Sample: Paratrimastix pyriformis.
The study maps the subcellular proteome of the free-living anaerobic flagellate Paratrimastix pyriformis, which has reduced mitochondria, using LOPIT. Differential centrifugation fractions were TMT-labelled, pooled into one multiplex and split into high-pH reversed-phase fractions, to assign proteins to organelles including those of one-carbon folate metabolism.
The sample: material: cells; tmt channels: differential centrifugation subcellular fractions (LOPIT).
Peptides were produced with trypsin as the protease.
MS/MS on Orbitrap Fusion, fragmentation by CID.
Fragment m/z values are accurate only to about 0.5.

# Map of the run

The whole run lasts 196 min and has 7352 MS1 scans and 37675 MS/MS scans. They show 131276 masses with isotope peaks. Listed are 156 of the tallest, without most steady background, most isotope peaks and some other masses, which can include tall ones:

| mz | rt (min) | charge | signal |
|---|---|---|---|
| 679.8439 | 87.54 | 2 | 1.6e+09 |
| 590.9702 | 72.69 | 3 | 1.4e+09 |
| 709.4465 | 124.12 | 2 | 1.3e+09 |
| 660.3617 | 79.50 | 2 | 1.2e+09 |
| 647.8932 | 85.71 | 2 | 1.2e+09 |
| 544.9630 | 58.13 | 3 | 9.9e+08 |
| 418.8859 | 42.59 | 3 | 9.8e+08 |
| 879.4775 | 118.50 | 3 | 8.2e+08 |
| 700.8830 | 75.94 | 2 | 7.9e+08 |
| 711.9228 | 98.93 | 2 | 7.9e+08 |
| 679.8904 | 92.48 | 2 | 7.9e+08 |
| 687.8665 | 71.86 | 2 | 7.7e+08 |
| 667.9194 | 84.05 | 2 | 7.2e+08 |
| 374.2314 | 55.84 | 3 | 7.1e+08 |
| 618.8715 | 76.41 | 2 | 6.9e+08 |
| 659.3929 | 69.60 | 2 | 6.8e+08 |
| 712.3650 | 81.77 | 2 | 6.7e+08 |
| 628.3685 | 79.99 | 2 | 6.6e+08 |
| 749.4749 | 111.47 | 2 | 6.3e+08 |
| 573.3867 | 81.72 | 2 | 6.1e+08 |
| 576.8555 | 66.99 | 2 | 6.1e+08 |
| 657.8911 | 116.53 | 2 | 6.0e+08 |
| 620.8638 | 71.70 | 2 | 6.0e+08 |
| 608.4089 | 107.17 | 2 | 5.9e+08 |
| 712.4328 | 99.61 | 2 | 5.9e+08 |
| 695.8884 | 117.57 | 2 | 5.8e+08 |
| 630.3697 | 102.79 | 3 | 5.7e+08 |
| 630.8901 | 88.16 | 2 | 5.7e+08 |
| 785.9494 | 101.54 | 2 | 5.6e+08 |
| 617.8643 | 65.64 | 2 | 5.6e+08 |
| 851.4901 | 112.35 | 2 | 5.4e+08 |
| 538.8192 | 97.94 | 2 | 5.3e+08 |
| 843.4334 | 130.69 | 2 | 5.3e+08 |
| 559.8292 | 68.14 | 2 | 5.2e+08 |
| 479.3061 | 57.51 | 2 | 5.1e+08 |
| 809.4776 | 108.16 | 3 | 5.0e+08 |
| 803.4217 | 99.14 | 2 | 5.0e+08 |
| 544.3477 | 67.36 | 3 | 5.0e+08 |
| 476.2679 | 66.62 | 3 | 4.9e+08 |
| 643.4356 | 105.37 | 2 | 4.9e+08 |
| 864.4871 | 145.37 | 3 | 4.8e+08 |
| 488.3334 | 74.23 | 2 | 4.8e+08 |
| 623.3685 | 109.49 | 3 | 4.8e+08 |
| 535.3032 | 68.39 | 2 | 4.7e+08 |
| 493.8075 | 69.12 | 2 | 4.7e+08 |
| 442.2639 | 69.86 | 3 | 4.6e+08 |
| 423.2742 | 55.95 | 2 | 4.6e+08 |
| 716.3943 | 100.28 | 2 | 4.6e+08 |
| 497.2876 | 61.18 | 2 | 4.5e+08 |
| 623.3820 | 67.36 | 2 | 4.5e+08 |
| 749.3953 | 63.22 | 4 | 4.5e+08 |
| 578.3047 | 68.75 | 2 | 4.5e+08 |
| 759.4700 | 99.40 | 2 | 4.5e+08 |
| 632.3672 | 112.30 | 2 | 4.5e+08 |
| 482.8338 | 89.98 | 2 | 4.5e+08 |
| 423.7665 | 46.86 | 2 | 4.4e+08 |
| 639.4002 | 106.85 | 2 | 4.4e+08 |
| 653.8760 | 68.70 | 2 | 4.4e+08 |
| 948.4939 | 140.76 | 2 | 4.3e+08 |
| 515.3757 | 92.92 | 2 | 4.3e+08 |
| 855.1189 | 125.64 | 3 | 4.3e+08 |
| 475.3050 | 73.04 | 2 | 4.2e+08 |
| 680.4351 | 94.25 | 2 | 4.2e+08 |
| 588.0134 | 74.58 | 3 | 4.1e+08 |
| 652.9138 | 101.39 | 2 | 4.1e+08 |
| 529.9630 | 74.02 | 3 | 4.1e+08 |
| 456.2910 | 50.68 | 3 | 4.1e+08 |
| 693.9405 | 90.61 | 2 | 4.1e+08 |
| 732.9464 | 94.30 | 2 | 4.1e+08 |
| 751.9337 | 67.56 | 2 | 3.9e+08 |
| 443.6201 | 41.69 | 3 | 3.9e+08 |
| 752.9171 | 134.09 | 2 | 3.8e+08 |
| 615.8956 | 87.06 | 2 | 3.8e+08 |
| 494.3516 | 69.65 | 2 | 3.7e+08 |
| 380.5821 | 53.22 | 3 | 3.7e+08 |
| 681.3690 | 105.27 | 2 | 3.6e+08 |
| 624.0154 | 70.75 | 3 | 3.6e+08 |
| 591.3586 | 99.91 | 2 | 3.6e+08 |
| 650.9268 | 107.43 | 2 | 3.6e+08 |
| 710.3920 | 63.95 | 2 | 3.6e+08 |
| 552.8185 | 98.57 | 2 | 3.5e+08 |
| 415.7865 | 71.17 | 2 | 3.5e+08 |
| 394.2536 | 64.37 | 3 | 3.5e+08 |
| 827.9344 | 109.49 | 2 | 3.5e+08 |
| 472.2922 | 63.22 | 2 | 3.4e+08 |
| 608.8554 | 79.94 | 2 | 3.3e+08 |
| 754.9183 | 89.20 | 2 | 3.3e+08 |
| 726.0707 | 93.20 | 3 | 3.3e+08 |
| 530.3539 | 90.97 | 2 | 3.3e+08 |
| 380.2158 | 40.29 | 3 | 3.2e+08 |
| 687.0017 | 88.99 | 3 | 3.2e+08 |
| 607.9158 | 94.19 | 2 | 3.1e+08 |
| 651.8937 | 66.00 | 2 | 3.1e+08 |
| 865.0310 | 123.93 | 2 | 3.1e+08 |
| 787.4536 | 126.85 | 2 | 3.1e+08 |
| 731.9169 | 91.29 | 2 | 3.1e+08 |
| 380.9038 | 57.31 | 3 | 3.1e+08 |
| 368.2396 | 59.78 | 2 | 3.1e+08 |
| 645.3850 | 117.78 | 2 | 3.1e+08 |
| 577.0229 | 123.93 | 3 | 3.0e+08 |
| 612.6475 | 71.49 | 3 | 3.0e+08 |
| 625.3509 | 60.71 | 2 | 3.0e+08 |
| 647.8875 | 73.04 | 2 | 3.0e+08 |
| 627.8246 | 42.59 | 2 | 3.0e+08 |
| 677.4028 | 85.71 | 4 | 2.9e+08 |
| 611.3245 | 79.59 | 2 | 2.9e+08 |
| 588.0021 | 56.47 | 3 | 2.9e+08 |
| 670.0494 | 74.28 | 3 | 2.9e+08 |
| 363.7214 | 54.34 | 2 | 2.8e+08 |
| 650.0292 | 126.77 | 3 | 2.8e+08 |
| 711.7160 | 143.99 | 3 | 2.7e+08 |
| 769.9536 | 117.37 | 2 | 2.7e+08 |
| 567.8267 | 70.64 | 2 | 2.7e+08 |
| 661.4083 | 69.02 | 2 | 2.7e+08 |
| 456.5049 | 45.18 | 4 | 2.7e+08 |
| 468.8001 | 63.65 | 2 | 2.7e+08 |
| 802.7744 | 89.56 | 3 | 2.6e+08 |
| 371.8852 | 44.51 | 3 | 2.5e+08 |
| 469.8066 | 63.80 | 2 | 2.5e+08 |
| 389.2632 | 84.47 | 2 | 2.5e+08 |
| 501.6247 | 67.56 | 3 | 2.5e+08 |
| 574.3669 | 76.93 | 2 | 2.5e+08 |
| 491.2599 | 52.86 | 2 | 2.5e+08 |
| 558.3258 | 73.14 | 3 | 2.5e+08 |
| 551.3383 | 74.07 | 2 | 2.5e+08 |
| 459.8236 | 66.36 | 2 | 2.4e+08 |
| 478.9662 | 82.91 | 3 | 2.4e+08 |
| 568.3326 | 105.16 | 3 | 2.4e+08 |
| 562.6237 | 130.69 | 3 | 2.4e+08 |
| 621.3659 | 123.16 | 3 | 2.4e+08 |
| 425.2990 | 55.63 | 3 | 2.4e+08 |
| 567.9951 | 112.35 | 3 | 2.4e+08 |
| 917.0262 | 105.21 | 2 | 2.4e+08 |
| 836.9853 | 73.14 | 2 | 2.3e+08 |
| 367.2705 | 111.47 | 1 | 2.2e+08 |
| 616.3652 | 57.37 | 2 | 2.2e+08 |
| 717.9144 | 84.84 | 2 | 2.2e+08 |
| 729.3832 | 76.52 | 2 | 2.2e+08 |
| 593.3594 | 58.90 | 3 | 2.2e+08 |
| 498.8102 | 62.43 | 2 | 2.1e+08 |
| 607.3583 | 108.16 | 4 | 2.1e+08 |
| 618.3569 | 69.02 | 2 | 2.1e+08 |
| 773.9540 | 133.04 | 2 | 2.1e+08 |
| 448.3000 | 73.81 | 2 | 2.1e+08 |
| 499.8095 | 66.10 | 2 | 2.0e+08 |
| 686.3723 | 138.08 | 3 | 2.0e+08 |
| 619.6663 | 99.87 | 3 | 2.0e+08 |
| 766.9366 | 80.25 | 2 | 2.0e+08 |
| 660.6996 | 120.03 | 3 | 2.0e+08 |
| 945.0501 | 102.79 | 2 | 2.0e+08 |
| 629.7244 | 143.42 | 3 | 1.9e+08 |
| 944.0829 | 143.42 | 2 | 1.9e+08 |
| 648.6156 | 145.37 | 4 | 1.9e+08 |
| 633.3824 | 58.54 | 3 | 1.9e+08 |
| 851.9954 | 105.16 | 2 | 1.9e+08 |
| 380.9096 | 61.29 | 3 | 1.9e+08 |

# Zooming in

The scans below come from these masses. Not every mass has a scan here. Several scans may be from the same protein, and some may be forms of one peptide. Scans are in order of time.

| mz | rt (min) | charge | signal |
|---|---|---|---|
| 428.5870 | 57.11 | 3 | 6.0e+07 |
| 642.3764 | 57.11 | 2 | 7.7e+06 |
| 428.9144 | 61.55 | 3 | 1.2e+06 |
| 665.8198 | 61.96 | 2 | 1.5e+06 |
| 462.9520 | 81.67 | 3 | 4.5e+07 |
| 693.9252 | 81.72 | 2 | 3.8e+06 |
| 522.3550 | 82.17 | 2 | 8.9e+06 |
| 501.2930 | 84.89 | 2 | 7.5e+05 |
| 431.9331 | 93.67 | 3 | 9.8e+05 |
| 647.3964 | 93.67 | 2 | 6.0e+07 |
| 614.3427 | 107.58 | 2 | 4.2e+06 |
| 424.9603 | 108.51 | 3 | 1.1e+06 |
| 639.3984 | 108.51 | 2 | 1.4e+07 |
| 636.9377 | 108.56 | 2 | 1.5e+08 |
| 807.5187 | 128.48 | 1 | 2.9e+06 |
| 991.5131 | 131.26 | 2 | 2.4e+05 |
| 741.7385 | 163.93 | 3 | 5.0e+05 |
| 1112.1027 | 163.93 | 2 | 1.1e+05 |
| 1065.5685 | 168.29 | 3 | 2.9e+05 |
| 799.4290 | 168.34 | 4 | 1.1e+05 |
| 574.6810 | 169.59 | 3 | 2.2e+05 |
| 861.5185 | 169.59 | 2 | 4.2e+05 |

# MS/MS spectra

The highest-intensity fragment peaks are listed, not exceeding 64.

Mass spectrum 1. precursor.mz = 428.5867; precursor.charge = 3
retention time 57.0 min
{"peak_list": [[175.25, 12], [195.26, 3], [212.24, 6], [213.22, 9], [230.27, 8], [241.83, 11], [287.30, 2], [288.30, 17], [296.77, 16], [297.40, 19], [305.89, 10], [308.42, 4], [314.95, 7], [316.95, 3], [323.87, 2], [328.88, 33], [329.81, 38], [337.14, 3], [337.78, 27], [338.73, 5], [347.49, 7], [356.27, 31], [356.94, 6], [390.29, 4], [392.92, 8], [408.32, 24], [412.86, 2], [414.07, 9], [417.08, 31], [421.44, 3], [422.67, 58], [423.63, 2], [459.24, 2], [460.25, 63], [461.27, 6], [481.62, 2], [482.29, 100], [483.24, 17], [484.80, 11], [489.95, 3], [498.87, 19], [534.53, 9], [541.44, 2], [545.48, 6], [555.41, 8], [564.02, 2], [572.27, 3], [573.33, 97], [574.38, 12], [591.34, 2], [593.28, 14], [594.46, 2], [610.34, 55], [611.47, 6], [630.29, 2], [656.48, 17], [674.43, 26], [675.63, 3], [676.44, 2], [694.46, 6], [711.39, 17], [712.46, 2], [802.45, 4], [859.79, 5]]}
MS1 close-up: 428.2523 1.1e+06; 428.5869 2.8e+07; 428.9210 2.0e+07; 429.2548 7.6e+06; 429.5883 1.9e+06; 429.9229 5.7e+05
Peaks accounted for: {"175.25": "y1", "288.30": "y2", "213.22": "y3²⁺", "482.29": "y4", "241.83": "y4²⁺", "610.34": "y5", "305.89": "y5²⁺", "711.39": "y6", "356.27": "y6²⁺", "412.86": "y7²⁺", "460.25": "b2", "573.33": "b3", "674.43": "b4", "337.78": "b4²⁺", "802.45": "b5", "498.87": "b7²⁺", "408.32": "y3-NH3", "593.28": "y5-NH3", "328.88": "b4-H2O²⁺", "555.41": "b8²⁺ or b3-H2O", "422.67": "p-H2O³⁺", "461.27": "b2 isotope", "483.24": "y4 isotope", "574.38": "b3 isotope", "594.46": "y5-NH3 isotope", "611.47": "y5 isotope", "712.46": "y6 isotope"}
ID: (+229.16)-VMITQGHIR, probability 0.99

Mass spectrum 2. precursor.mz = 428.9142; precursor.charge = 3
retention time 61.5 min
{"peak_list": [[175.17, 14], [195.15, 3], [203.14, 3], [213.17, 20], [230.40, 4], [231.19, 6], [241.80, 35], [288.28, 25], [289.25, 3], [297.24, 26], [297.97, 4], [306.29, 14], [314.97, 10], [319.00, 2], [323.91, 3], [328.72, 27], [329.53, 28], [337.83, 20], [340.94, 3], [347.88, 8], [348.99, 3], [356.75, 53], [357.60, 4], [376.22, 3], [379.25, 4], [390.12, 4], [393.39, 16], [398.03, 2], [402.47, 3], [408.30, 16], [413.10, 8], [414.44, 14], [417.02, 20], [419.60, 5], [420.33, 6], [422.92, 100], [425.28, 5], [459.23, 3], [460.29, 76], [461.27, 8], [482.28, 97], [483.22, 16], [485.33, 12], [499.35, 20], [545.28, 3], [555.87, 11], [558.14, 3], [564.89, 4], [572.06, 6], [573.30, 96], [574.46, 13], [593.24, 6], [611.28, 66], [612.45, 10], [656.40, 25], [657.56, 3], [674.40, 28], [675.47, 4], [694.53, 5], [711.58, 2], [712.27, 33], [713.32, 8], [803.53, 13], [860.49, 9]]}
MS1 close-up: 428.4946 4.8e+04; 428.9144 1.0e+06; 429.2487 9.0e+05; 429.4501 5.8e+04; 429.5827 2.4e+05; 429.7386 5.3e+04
Against scan 1, this peptide measures about 0.98 Da heavier. Shared peaks include scan 1's b7²⁺, y1, y2, y3²⁺, y4, y4²⁺, y5²⁺ and y6²⁺.
Peaks accounted for: {"175.17": "y1", "288.28": "y2", "425.28": "y3", "213.17": "y3²⁺", "482.28": "y4", "241.80": "y4²⁺", "611.28": "y5", "306.29": "y5²⁺", "712.27": "y6", "356.75": "y6²⁺", "460.29": "b2", "573.30": "b3", "674.40": "b4", "337.83": "b4²⁺", "803.53": "b5", "402.47": "b5²⁺", "860.49": "b6", "499.35": "b7²⁺", "555.87": "b8²⁺", "408.30": "y3-NH3", "347.88": "y6-H2O²⁺", "656.40": "b4-H2O", "328.72": "b4-H2O²⁺", "393.39": "b5-H2O²⁺", "545.28": "a3", "422.92": "p-H2O³⁺", "461.27": "b2 isotope", "483.22": "y4 isotope", "574.46": "b3 isotope", "612.45": "y5 isotope", "657.56": "b4-H2O isotope", "675.47": "b4 isotope", "713.32": "y6 isotope"}
ID: (+229.16)-VMITQ(+0.98)GHIR, probability 0.99

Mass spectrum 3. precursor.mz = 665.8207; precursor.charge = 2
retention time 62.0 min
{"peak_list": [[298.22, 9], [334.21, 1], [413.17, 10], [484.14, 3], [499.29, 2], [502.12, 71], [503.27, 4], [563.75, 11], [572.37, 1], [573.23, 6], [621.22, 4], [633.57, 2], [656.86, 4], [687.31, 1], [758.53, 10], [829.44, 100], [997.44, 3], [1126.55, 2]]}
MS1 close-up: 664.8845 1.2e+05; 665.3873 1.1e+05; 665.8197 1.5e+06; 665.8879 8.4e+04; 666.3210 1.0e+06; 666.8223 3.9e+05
Peaks accounted for: {"334.21": "y3", "502.12": "y5", "573.23": "y6", "572.37": "b4", "687.31": "b5", "758.53": "b6", "829.44": "b7", "997.44": "b9", "1126.55": "b10", "484.14": "y5-H2O", "656.86": "p-H2O²⁺", "503.27": "y5 isotope"}
ID: (+229.16)-AAAEDAAPAEDA, probability 0.99

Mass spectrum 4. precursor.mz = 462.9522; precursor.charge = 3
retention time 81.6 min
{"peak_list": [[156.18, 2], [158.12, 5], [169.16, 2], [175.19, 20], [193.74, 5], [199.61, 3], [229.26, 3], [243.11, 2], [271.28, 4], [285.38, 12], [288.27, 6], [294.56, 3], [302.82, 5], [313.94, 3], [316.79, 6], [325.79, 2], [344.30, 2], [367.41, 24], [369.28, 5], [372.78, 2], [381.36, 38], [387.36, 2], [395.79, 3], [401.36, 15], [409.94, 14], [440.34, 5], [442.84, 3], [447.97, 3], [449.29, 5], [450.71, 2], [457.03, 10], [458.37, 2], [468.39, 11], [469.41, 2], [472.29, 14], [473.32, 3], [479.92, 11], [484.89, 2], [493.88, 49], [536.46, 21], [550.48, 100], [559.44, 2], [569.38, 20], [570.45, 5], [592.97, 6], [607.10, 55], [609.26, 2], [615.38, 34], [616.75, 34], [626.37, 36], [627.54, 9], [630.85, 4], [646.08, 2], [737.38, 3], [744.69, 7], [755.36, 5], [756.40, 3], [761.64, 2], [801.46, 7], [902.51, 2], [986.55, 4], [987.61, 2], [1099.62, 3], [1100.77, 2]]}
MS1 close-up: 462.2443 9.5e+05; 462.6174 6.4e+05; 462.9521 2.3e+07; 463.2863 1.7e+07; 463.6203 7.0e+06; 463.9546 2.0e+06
Peaks accounted for: {"175.19": "y1", "288.27": "y2", "401.36": "y3", "472.29": "y4", "569.38": "y5", "285.38": "y5²⁺", "626.37": "y6", "313.94": "y6²⁺", "755.36": "y7", "902.51": "y8", "193.74": "b1²⁺", "316.79": "b3²⁺", "381.36": "b4²⁺", "409.94": "b5²⁺", "986.55": "b7", "493.88": "b7²⁺", "1099.62": "b8", "550.48": "b8²⁺", "607.10": "b9²⁺", "158.12": "y1-NH3", "271.28": "y2-NH3", "369.28": "y7-H2O²⁺", "442.84": "y8-H2O²⁺", "468.39": "b2-NH3", "615.38": "b3-NH3", "801.46": "b5-NH3", "449.29": "b6-H2O²⁺", "457.03": "p-H2O³⁺", "469.41": "b2-NH3 isotope", "473.32": "y4 isotope", "570.45": "y5 isotope", "627.54": "y6 isotope", "756.40": "y7 isotope", "987.61": "b7 isotope", "1100.77": "b8 isotope"}
ID: (+229.16)-RVFEGPALLR, probability 0.99

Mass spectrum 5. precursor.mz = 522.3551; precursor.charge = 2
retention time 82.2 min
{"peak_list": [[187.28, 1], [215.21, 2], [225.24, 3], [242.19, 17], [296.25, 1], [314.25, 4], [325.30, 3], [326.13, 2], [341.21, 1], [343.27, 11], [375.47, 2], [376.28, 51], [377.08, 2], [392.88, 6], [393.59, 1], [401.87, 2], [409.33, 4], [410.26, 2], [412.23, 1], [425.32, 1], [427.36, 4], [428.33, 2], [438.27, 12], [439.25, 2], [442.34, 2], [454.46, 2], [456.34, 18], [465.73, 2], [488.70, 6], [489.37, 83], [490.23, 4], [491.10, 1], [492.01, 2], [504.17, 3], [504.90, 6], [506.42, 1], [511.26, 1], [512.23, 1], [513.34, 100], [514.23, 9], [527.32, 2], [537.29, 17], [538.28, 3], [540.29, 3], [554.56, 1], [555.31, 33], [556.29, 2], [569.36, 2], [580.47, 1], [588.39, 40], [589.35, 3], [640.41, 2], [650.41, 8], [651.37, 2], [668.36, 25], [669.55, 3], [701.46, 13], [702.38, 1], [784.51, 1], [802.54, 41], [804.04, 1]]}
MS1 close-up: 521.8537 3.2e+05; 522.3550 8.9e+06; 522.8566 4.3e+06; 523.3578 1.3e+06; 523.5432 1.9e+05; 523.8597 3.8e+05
Peaks accounted for: {"376.28": "y1", "489.37": "y2", "588.39": "y3", "701.46": "y4", "802.54": "y5", "242.19": "b2", "343.27": "b3", "456.34": "b4", "555.31": "b5", "668.36": "b6", "225.24": "b2-NH3", "325.30": "b3-H2O", "438.27": "b4-H2O", "537.29": "b5-H2O", "650.41": "b6-H2O", "527.32": "a5", "513.34": "p-H2O²⁺", "377.08": "y1 isotope", "490.23": "y2 isotope", "556.29": "b5 isotope", "589.35": "y3 isotope", "669.55": "b6 isotope", "702.38": "y4 isotope"}
ID: LQTLVLK(+229.16), probability 0.99

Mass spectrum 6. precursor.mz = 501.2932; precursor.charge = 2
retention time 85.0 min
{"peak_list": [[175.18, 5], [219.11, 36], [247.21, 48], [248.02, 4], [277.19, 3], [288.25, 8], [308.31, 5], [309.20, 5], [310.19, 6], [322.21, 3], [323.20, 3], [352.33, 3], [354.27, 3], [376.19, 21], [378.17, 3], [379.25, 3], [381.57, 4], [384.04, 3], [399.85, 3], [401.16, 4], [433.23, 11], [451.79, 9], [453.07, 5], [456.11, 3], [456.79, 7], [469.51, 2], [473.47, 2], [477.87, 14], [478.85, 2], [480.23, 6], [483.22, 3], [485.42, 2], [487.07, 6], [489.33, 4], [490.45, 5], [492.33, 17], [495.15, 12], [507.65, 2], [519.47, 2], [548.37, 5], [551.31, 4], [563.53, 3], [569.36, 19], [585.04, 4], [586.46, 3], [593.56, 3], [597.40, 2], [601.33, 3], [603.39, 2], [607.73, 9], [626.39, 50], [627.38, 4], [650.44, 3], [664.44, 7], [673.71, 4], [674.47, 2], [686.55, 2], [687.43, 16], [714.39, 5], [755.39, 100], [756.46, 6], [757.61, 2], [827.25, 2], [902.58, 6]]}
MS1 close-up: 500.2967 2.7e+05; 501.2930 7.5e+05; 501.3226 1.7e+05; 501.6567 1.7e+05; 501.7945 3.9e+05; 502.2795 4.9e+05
Against scan 4, this peptide measures about 385.26 Da lighter. The peaks in common include scan 4's y1, y2, y5, y6, y7 and y8. Moved by the same mass: that scan's b7 to 601.33 (b6 here), b8 to 714.39 (b7 here).
Peaks accounted for: {"175.18": "y1", "288.25": "y2", "569.36": "y5", "626.39": "y6", "755.39": "y7", "902.58": "y8", "451.79": "y8²⁺", "247.21": "b2", "376.19": "b3", "433.23": "b4", "601.33": "b6", "714.39": "b7", "219.11": "a2", "492.33": "p-H2O²⁺", "627.38": "y6 isotope", "756.46": "y7 isotope"}
ID: VFEGPALLR, probability 0.99

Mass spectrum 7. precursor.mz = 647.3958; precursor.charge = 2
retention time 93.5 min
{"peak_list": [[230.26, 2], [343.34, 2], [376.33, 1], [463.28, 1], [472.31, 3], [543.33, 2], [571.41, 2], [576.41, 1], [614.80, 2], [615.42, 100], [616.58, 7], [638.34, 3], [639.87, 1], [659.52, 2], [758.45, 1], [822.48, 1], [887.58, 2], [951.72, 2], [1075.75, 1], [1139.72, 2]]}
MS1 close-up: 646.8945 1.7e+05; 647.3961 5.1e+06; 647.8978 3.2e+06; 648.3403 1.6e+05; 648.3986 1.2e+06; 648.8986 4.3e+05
Peaks accounted for: {"376.33": "y1", "576.41": "y3", "472.31": "b2", "571.41": "b3", "638.34": "p-H2O²⁺"}
ID: (+229.16)-IEVM(+15.99)LSK(+229.16), probability 0.90

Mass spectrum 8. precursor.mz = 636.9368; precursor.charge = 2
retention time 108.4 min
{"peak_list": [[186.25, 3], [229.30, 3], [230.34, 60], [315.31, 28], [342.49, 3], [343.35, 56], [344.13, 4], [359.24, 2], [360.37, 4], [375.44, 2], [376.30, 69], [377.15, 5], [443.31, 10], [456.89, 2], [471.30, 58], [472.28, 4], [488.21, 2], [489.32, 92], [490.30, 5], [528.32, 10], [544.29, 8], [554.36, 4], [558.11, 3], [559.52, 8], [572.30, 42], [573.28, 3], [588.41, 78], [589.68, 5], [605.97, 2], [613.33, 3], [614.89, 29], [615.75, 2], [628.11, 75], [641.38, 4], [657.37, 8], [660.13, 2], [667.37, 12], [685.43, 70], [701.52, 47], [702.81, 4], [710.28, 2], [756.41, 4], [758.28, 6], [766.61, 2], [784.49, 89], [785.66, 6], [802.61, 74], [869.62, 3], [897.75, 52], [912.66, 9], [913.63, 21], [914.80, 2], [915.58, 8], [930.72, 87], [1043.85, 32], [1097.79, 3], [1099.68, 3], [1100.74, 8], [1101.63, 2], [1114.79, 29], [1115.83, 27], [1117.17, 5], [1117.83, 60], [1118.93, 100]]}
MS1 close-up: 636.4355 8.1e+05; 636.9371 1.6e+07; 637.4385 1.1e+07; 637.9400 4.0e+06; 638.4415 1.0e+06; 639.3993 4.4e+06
Relative to scan 5, this peptide measures about 229.16 Da heavier. The peaks in common include that scan's y1, y2, y3, y4 and y5. Shifted by that mass: that scan's b2 to 471.30, b3 to 572.30, b4 to 685.43, b5 to 784.49.
Peaks accounted for: {"376.30": "y1", "489.32": "y2", "588.41": "y3", "701.52": "y4", "802.61": "y5", "930.72": "y6", "343.35": "b1", "471.30": "b2", "572.30": "b3", "685.43": "b4", "784.49": "b5", "359.24": "y1-NH3", "912.66": "y6-H2O", "913.63": "y6-NH3", "554.36": "b3-H2O", "667.37": "b4-H2O", "766.61": "b5-H2O", "315.31": "a1", "443.31": "a2", "544.29": "a3", "657.37": "a4", "869.62": "a6", "628.11": "p-H2O²⁺", "377.15": "y1 isotope", "490.30": "y2 isotope", "573.28": "b3 isotope", "785.66": "b5 isotope", "914.80": "y6-NH3 isotope"}
ID: (+229.16)-LQTLVLK(+229.16), probability 0.99

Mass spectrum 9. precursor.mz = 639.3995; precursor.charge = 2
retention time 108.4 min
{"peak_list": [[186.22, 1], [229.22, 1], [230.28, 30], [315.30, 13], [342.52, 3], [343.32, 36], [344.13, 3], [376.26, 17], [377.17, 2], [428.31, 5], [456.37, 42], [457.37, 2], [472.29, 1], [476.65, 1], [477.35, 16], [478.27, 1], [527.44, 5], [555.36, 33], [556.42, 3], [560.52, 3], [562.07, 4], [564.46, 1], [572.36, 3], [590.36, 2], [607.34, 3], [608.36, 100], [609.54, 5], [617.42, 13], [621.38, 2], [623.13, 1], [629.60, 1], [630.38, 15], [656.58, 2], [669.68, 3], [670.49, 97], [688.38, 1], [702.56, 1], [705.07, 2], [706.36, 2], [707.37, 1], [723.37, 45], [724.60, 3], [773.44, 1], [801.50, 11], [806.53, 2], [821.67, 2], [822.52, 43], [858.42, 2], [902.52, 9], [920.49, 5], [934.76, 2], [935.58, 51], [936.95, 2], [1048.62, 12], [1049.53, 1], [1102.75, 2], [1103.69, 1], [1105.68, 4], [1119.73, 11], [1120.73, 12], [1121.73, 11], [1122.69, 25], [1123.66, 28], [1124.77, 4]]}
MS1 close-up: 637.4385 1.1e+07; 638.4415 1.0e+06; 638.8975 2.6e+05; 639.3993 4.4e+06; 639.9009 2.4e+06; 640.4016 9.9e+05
Peaks accounted for: {"376.26": "y1", "935.58": "y6", "343.32": "b1", "902.52": "b6", "315.30": "a1", "630.38": "p-H2O²⁺", "377.17": "y1 isotope"}
ID: (+229.16)-IEVMLSK(+229.16), probability 0.90

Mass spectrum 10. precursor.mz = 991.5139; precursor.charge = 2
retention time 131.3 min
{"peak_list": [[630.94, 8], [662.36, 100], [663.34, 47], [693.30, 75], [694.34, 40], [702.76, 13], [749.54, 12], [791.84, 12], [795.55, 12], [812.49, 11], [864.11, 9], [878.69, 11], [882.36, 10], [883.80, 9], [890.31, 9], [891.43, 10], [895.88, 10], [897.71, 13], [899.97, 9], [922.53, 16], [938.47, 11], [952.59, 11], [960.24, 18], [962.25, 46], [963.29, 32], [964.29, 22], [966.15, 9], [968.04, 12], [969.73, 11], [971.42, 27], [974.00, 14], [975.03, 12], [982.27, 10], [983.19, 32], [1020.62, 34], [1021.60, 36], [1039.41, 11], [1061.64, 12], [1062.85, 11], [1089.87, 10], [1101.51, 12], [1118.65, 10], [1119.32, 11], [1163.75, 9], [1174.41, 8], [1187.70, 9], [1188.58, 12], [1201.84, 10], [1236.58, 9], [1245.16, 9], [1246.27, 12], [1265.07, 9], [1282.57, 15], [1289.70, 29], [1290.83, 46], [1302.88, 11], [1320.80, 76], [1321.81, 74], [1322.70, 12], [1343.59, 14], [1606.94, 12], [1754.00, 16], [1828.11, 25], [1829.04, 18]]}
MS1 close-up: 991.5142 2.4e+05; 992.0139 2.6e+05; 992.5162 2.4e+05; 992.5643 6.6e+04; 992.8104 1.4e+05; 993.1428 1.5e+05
Peaks accounted for: {"693.30": "y6", "1020.62": "y9", "1320.80": "y12", "662.36": "b4", "962.25": "b7", "1061.64": "b8", "1289.70": "b10", "1118.65": "y10-NH3", "663.34": "b4 isotope", "694.34": "y6 isotope", "963.29": "b7 isotope", "1321.81": "y12 isotope"}
ID: (+229.16)-FGLN(+0.98)GQDVLDNVAYAR, probability 0.45

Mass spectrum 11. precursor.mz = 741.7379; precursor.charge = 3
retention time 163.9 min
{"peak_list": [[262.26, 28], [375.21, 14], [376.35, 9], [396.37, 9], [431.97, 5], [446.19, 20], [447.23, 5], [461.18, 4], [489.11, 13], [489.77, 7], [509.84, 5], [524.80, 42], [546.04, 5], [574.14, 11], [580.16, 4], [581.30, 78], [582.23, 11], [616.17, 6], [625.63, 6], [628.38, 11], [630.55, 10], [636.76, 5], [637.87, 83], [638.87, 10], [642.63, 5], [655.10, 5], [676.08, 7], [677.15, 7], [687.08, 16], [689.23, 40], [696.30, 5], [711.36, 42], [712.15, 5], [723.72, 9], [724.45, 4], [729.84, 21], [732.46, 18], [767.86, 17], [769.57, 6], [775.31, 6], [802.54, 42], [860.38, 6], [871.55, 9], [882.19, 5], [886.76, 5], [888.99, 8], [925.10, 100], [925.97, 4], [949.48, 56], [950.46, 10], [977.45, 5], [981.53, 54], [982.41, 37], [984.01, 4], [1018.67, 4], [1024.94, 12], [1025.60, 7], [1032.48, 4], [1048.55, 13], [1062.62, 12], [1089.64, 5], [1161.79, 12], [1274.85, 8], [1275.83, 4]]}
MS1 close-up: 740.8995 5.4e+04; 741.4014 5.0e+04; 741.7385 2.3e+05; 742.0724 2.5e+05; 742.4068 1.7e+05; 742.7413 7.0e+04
Peaks accounted for: {"262.26": "y2", "375.21": "y3", "446.19": "y4", "574.14": "y5", "689.23": "y6", "802.54": "y7", "949.48": "y8", "1062.62": "y9", "628.38": "b4", "396.37": "b5²⁺", "977.45": "b7", "1048.55": "b8", "524.80": "b8²⁺", "1161.79": "b9", "581.30": "b9²⁺", "1274.85": "b10", "637.87": "b10²⁺", "711.36": "b11²⁺", "767.86": "b12²⁺", "925.10": "b15²⁺", "981.53": "b16²⁺", "1024.94": "b17²⁺", "447.23": "y4 isotope", "950.46": "y8 isotope", "1275.83": "b10 isotope"}
ID: (+229.16)-AAQQYADALLFIDQAISR, probability 0.99

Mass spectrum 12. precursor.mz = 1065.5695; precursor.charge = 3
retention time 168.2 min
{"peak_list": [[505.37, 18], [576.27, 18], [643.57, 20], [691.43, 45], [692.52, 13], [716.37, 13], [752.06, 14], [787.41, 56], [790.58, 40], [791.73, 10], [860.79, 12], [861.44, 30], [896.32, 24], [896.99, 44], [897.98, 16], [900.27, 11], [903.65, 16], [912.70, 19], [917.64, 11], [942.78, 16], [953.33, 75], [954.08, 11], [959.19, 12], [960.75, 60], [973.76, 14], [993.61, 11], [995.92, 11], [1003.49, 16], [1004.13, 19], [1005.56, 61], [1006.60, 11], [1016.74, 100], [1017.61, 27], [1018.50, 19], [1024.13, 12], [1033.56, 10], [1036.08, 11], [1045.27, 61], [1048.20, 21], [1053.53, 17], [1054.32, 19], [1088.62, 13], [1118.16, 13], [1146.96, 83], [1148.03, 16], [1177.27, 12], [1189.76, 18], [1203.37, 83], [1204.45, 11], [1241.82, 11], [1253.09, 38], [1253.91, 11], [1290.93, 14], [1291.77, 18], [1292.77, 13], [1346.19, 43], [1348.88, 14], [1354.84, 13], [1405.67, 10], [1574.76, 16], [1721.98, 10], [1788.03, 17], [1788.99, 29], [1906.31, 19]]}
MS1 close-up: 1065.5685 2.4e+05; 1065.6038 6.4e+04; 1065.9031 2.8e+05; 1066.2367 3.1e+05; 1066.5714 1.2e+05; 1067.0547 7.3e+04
Peaks accounted for: {"505.37": "y2", "576.27": "y3", "691.43": "y4", "790.58": "y5", "903.65": "y6", "960.75": "y7", "1088.62": "y8", "1189.76": "y9", "1290.93": "y10", "1005.56": "b7", "752.06": "b12²⁺", "787.41": "b13²⁺", "953.33": "b16²⁺", "1003.49": "b17²⁺", "1054.32": "b18²⁺", "1118.16": "b19²⁺", "1146.96": "b20²⁺", "1203.37": "b21²⁺", "1253.09": "b22²⁺", "973.76": "y17-H2O²⁺", "1045.27": "b18-H2O²⁺", "692.52": "y4 isotope", "791.73": "y5 isotope", "1006.60": "b7 isotope"}
ID: (+229.16)-IYDSPSLPEAEAAFAITTQGIVDAK(+229.16)E, probability 0.90

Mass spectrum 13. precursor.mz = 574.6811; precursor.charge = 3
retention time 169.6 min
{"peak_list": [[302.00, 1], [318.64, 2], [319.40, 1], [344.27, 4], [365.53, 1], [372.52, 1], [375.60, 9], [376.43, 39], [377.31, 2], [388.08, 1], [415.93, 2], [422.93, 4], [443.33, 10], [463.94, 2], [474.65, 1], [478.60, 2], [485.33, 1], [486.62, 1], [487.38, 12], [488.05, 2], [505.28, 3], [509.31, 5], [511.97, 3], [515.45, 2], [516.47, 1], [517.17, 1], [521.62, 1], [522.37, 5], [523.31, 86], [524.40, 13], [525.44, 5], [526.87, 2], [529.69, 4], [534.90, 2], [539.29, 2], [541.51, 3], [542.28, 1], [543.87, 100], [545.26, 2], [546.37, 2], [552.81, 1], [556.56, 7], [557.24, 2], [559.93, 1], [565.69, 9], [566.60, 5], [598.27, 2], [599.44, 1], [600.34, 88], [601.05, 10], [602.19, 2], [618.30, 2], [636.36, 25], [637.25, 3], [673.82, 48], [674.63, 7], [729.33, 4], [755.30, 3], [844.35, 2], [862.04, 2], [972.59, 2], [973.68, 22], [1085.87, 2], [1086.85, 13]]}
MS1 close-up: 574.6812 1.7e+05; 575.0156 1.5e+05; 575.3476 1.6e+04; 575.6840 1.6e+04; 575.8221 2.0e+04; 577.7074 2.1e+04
Peaks accounted for: {"376.43": "y1", "523.31": "y2", "636.36": "y3", "375.60": "y4²⁺", "598.27": "b4", "729.33": "b5", "422.93": "b6²⁺", "973.68": "b7", "487.38": "b7²⁺", "1086.85": "b8", "543.87": "b8²⁺", "600.34": "b9²⁺", "673.82": "b10²⁺", "377.31": "y1 isotope", "524.40": "y2 isotope", "599.44": "b4 isotope", "637.25": "y3 isotope"}
ID: (+229.16)-ALALMDELLFK(+229.16), probability 0.99

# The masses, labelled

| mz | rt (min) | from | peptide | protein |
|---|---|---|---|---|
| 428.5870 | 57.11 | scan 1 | (+229.16)-VMITQGHIR | 40S ribosomal protein S9-2 (A0ABQ8UIJ8) |
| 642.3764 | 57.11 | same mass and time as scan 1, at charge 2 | (+229.16)-VMITQGHIR | 40S ribosomal protein S9-2 (A0ABQ8UIJ8) |
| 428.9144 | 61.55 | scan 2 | (+229.16)-VMITQ(+0.98)GHIR | 40S ribosomal protein S9-2 (A0ABQ8UIJ8) |
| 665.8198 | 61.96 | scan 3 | (+229.16)-AAAEDAAPAEDA | 40S ribosomal protein S9-2 (A0ABQ8UIJ8) |
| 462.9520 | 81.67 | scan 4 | (+229.16)-RVFEGPALLR | 40S ribosomal protein S9-2 (A0ABQ8UIJ8) |
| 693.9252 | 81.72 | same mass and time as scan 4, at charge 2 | (+229.16)-RVFEGPALLR | 40S ribosomal protein S9-2 (A0ABQ8UIJ8) |
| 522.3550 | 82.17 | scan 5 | LQTLVLK(+229.16) | 40S ribosomal protein S9-2 (A0ABQ8UIJ8) |
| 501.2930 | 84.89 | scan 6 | VFEGPALLR | 40S ribosomal protein S9-2 (A0ABQ8UIJ8) |
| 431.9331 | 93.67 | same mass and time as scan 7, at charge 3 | (+229.16)-IEVM(+15.99)LSK(+229.16) | 40S ribosomal protein S9-2 (A0ABQ8UIJ8) |
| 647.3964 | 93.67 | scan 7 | (+229.16)-IEVM(+15.99)LSK(+229.16) | 40S ribosomal protein S9-2 (A0ABQ8UIJ8) |
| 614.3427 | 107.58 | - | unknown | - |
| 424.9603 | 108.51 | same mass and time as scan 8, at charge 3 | (+229.16)-LQTLVLK(+229.16) | 40S ribosomal protein S9-2 (A0ABQ8UIJ8) |
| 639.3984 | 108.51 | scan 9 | (+229.16)-IEVMLSK(+229.16) | 40S ribosomal protein S9-2 (A0ABQ8UIJ8) |
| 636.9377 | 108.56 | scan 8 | (+229.16)-LQTLVLK(+229.16) | 40S ribosomal protein S9-2 (A0ABQ8UIJ8) |
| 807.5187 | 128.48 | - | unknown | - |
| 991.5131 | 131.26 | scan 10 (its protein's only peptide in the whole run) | (+229.16)-FGLN(+0.98)GQDVLDNVAYAR (only a guess) | DNA repair protein RAD51 homolog (A0ABQ8UNL1), if the peptide is right (rests on one peptide) |
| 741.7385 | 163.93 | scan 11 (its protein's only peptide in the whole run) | (+229.16)-AAQQYADALLFIDQAISR | Peptidase c14 caspase catalytic subunit p20 (A0ABQ8U8X9) (rests on one peptide) |
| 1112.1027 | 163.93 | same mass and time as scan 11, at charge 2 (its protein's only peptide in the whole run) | (+229.16)-AAQQYADALLFIDQAISR | Peptidase c14 caspase catalytic subunit p20 (A0ABQ8U8X9) (rests on one peptide) |
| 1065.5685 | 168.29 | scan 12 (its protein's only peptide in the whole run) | (+229.16)-IYDSPSLPEAEAAFAITTQGIVDAK(+229.16)E | DNA repair protein RAD51 homolog (A0ABQ8UNL1) (rests on one peptide) |
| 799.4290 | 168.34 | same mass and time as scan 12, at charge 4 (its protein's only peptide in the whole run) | (+229.16)-IYDSPSLPEAEAAFAITTQGIVDAK(+229.16)E | DNA repair protein RAD51 homolog (A0ABQ8UNL1) (rests on one peptide) |
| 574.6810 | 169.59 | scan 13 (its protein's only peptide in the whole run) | (+229.16)-ALALMDELLFK(+229.16) | Acid phosphatase (A0ABQ8UIP0) (rests on one peptide) |
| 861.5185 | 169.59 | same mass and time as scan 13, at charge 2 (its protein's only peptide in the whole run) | (+229.16)-ALALMDELLFK(+229.16) | Acid phosphatase (A0ABQ8UIP0) (rests on one peptide) |

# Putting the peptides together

- Scans 1, 2, 3, 4, 5, 6, 7, 8 and 9: 6 peptides of 40S ribosomal protein S9-2 (PAPYR_5108, A0ABQ8UIJ8). These scans cover residues 42-48, 66-75, 106-112, 124-132 and 181-192 of its 193 residues.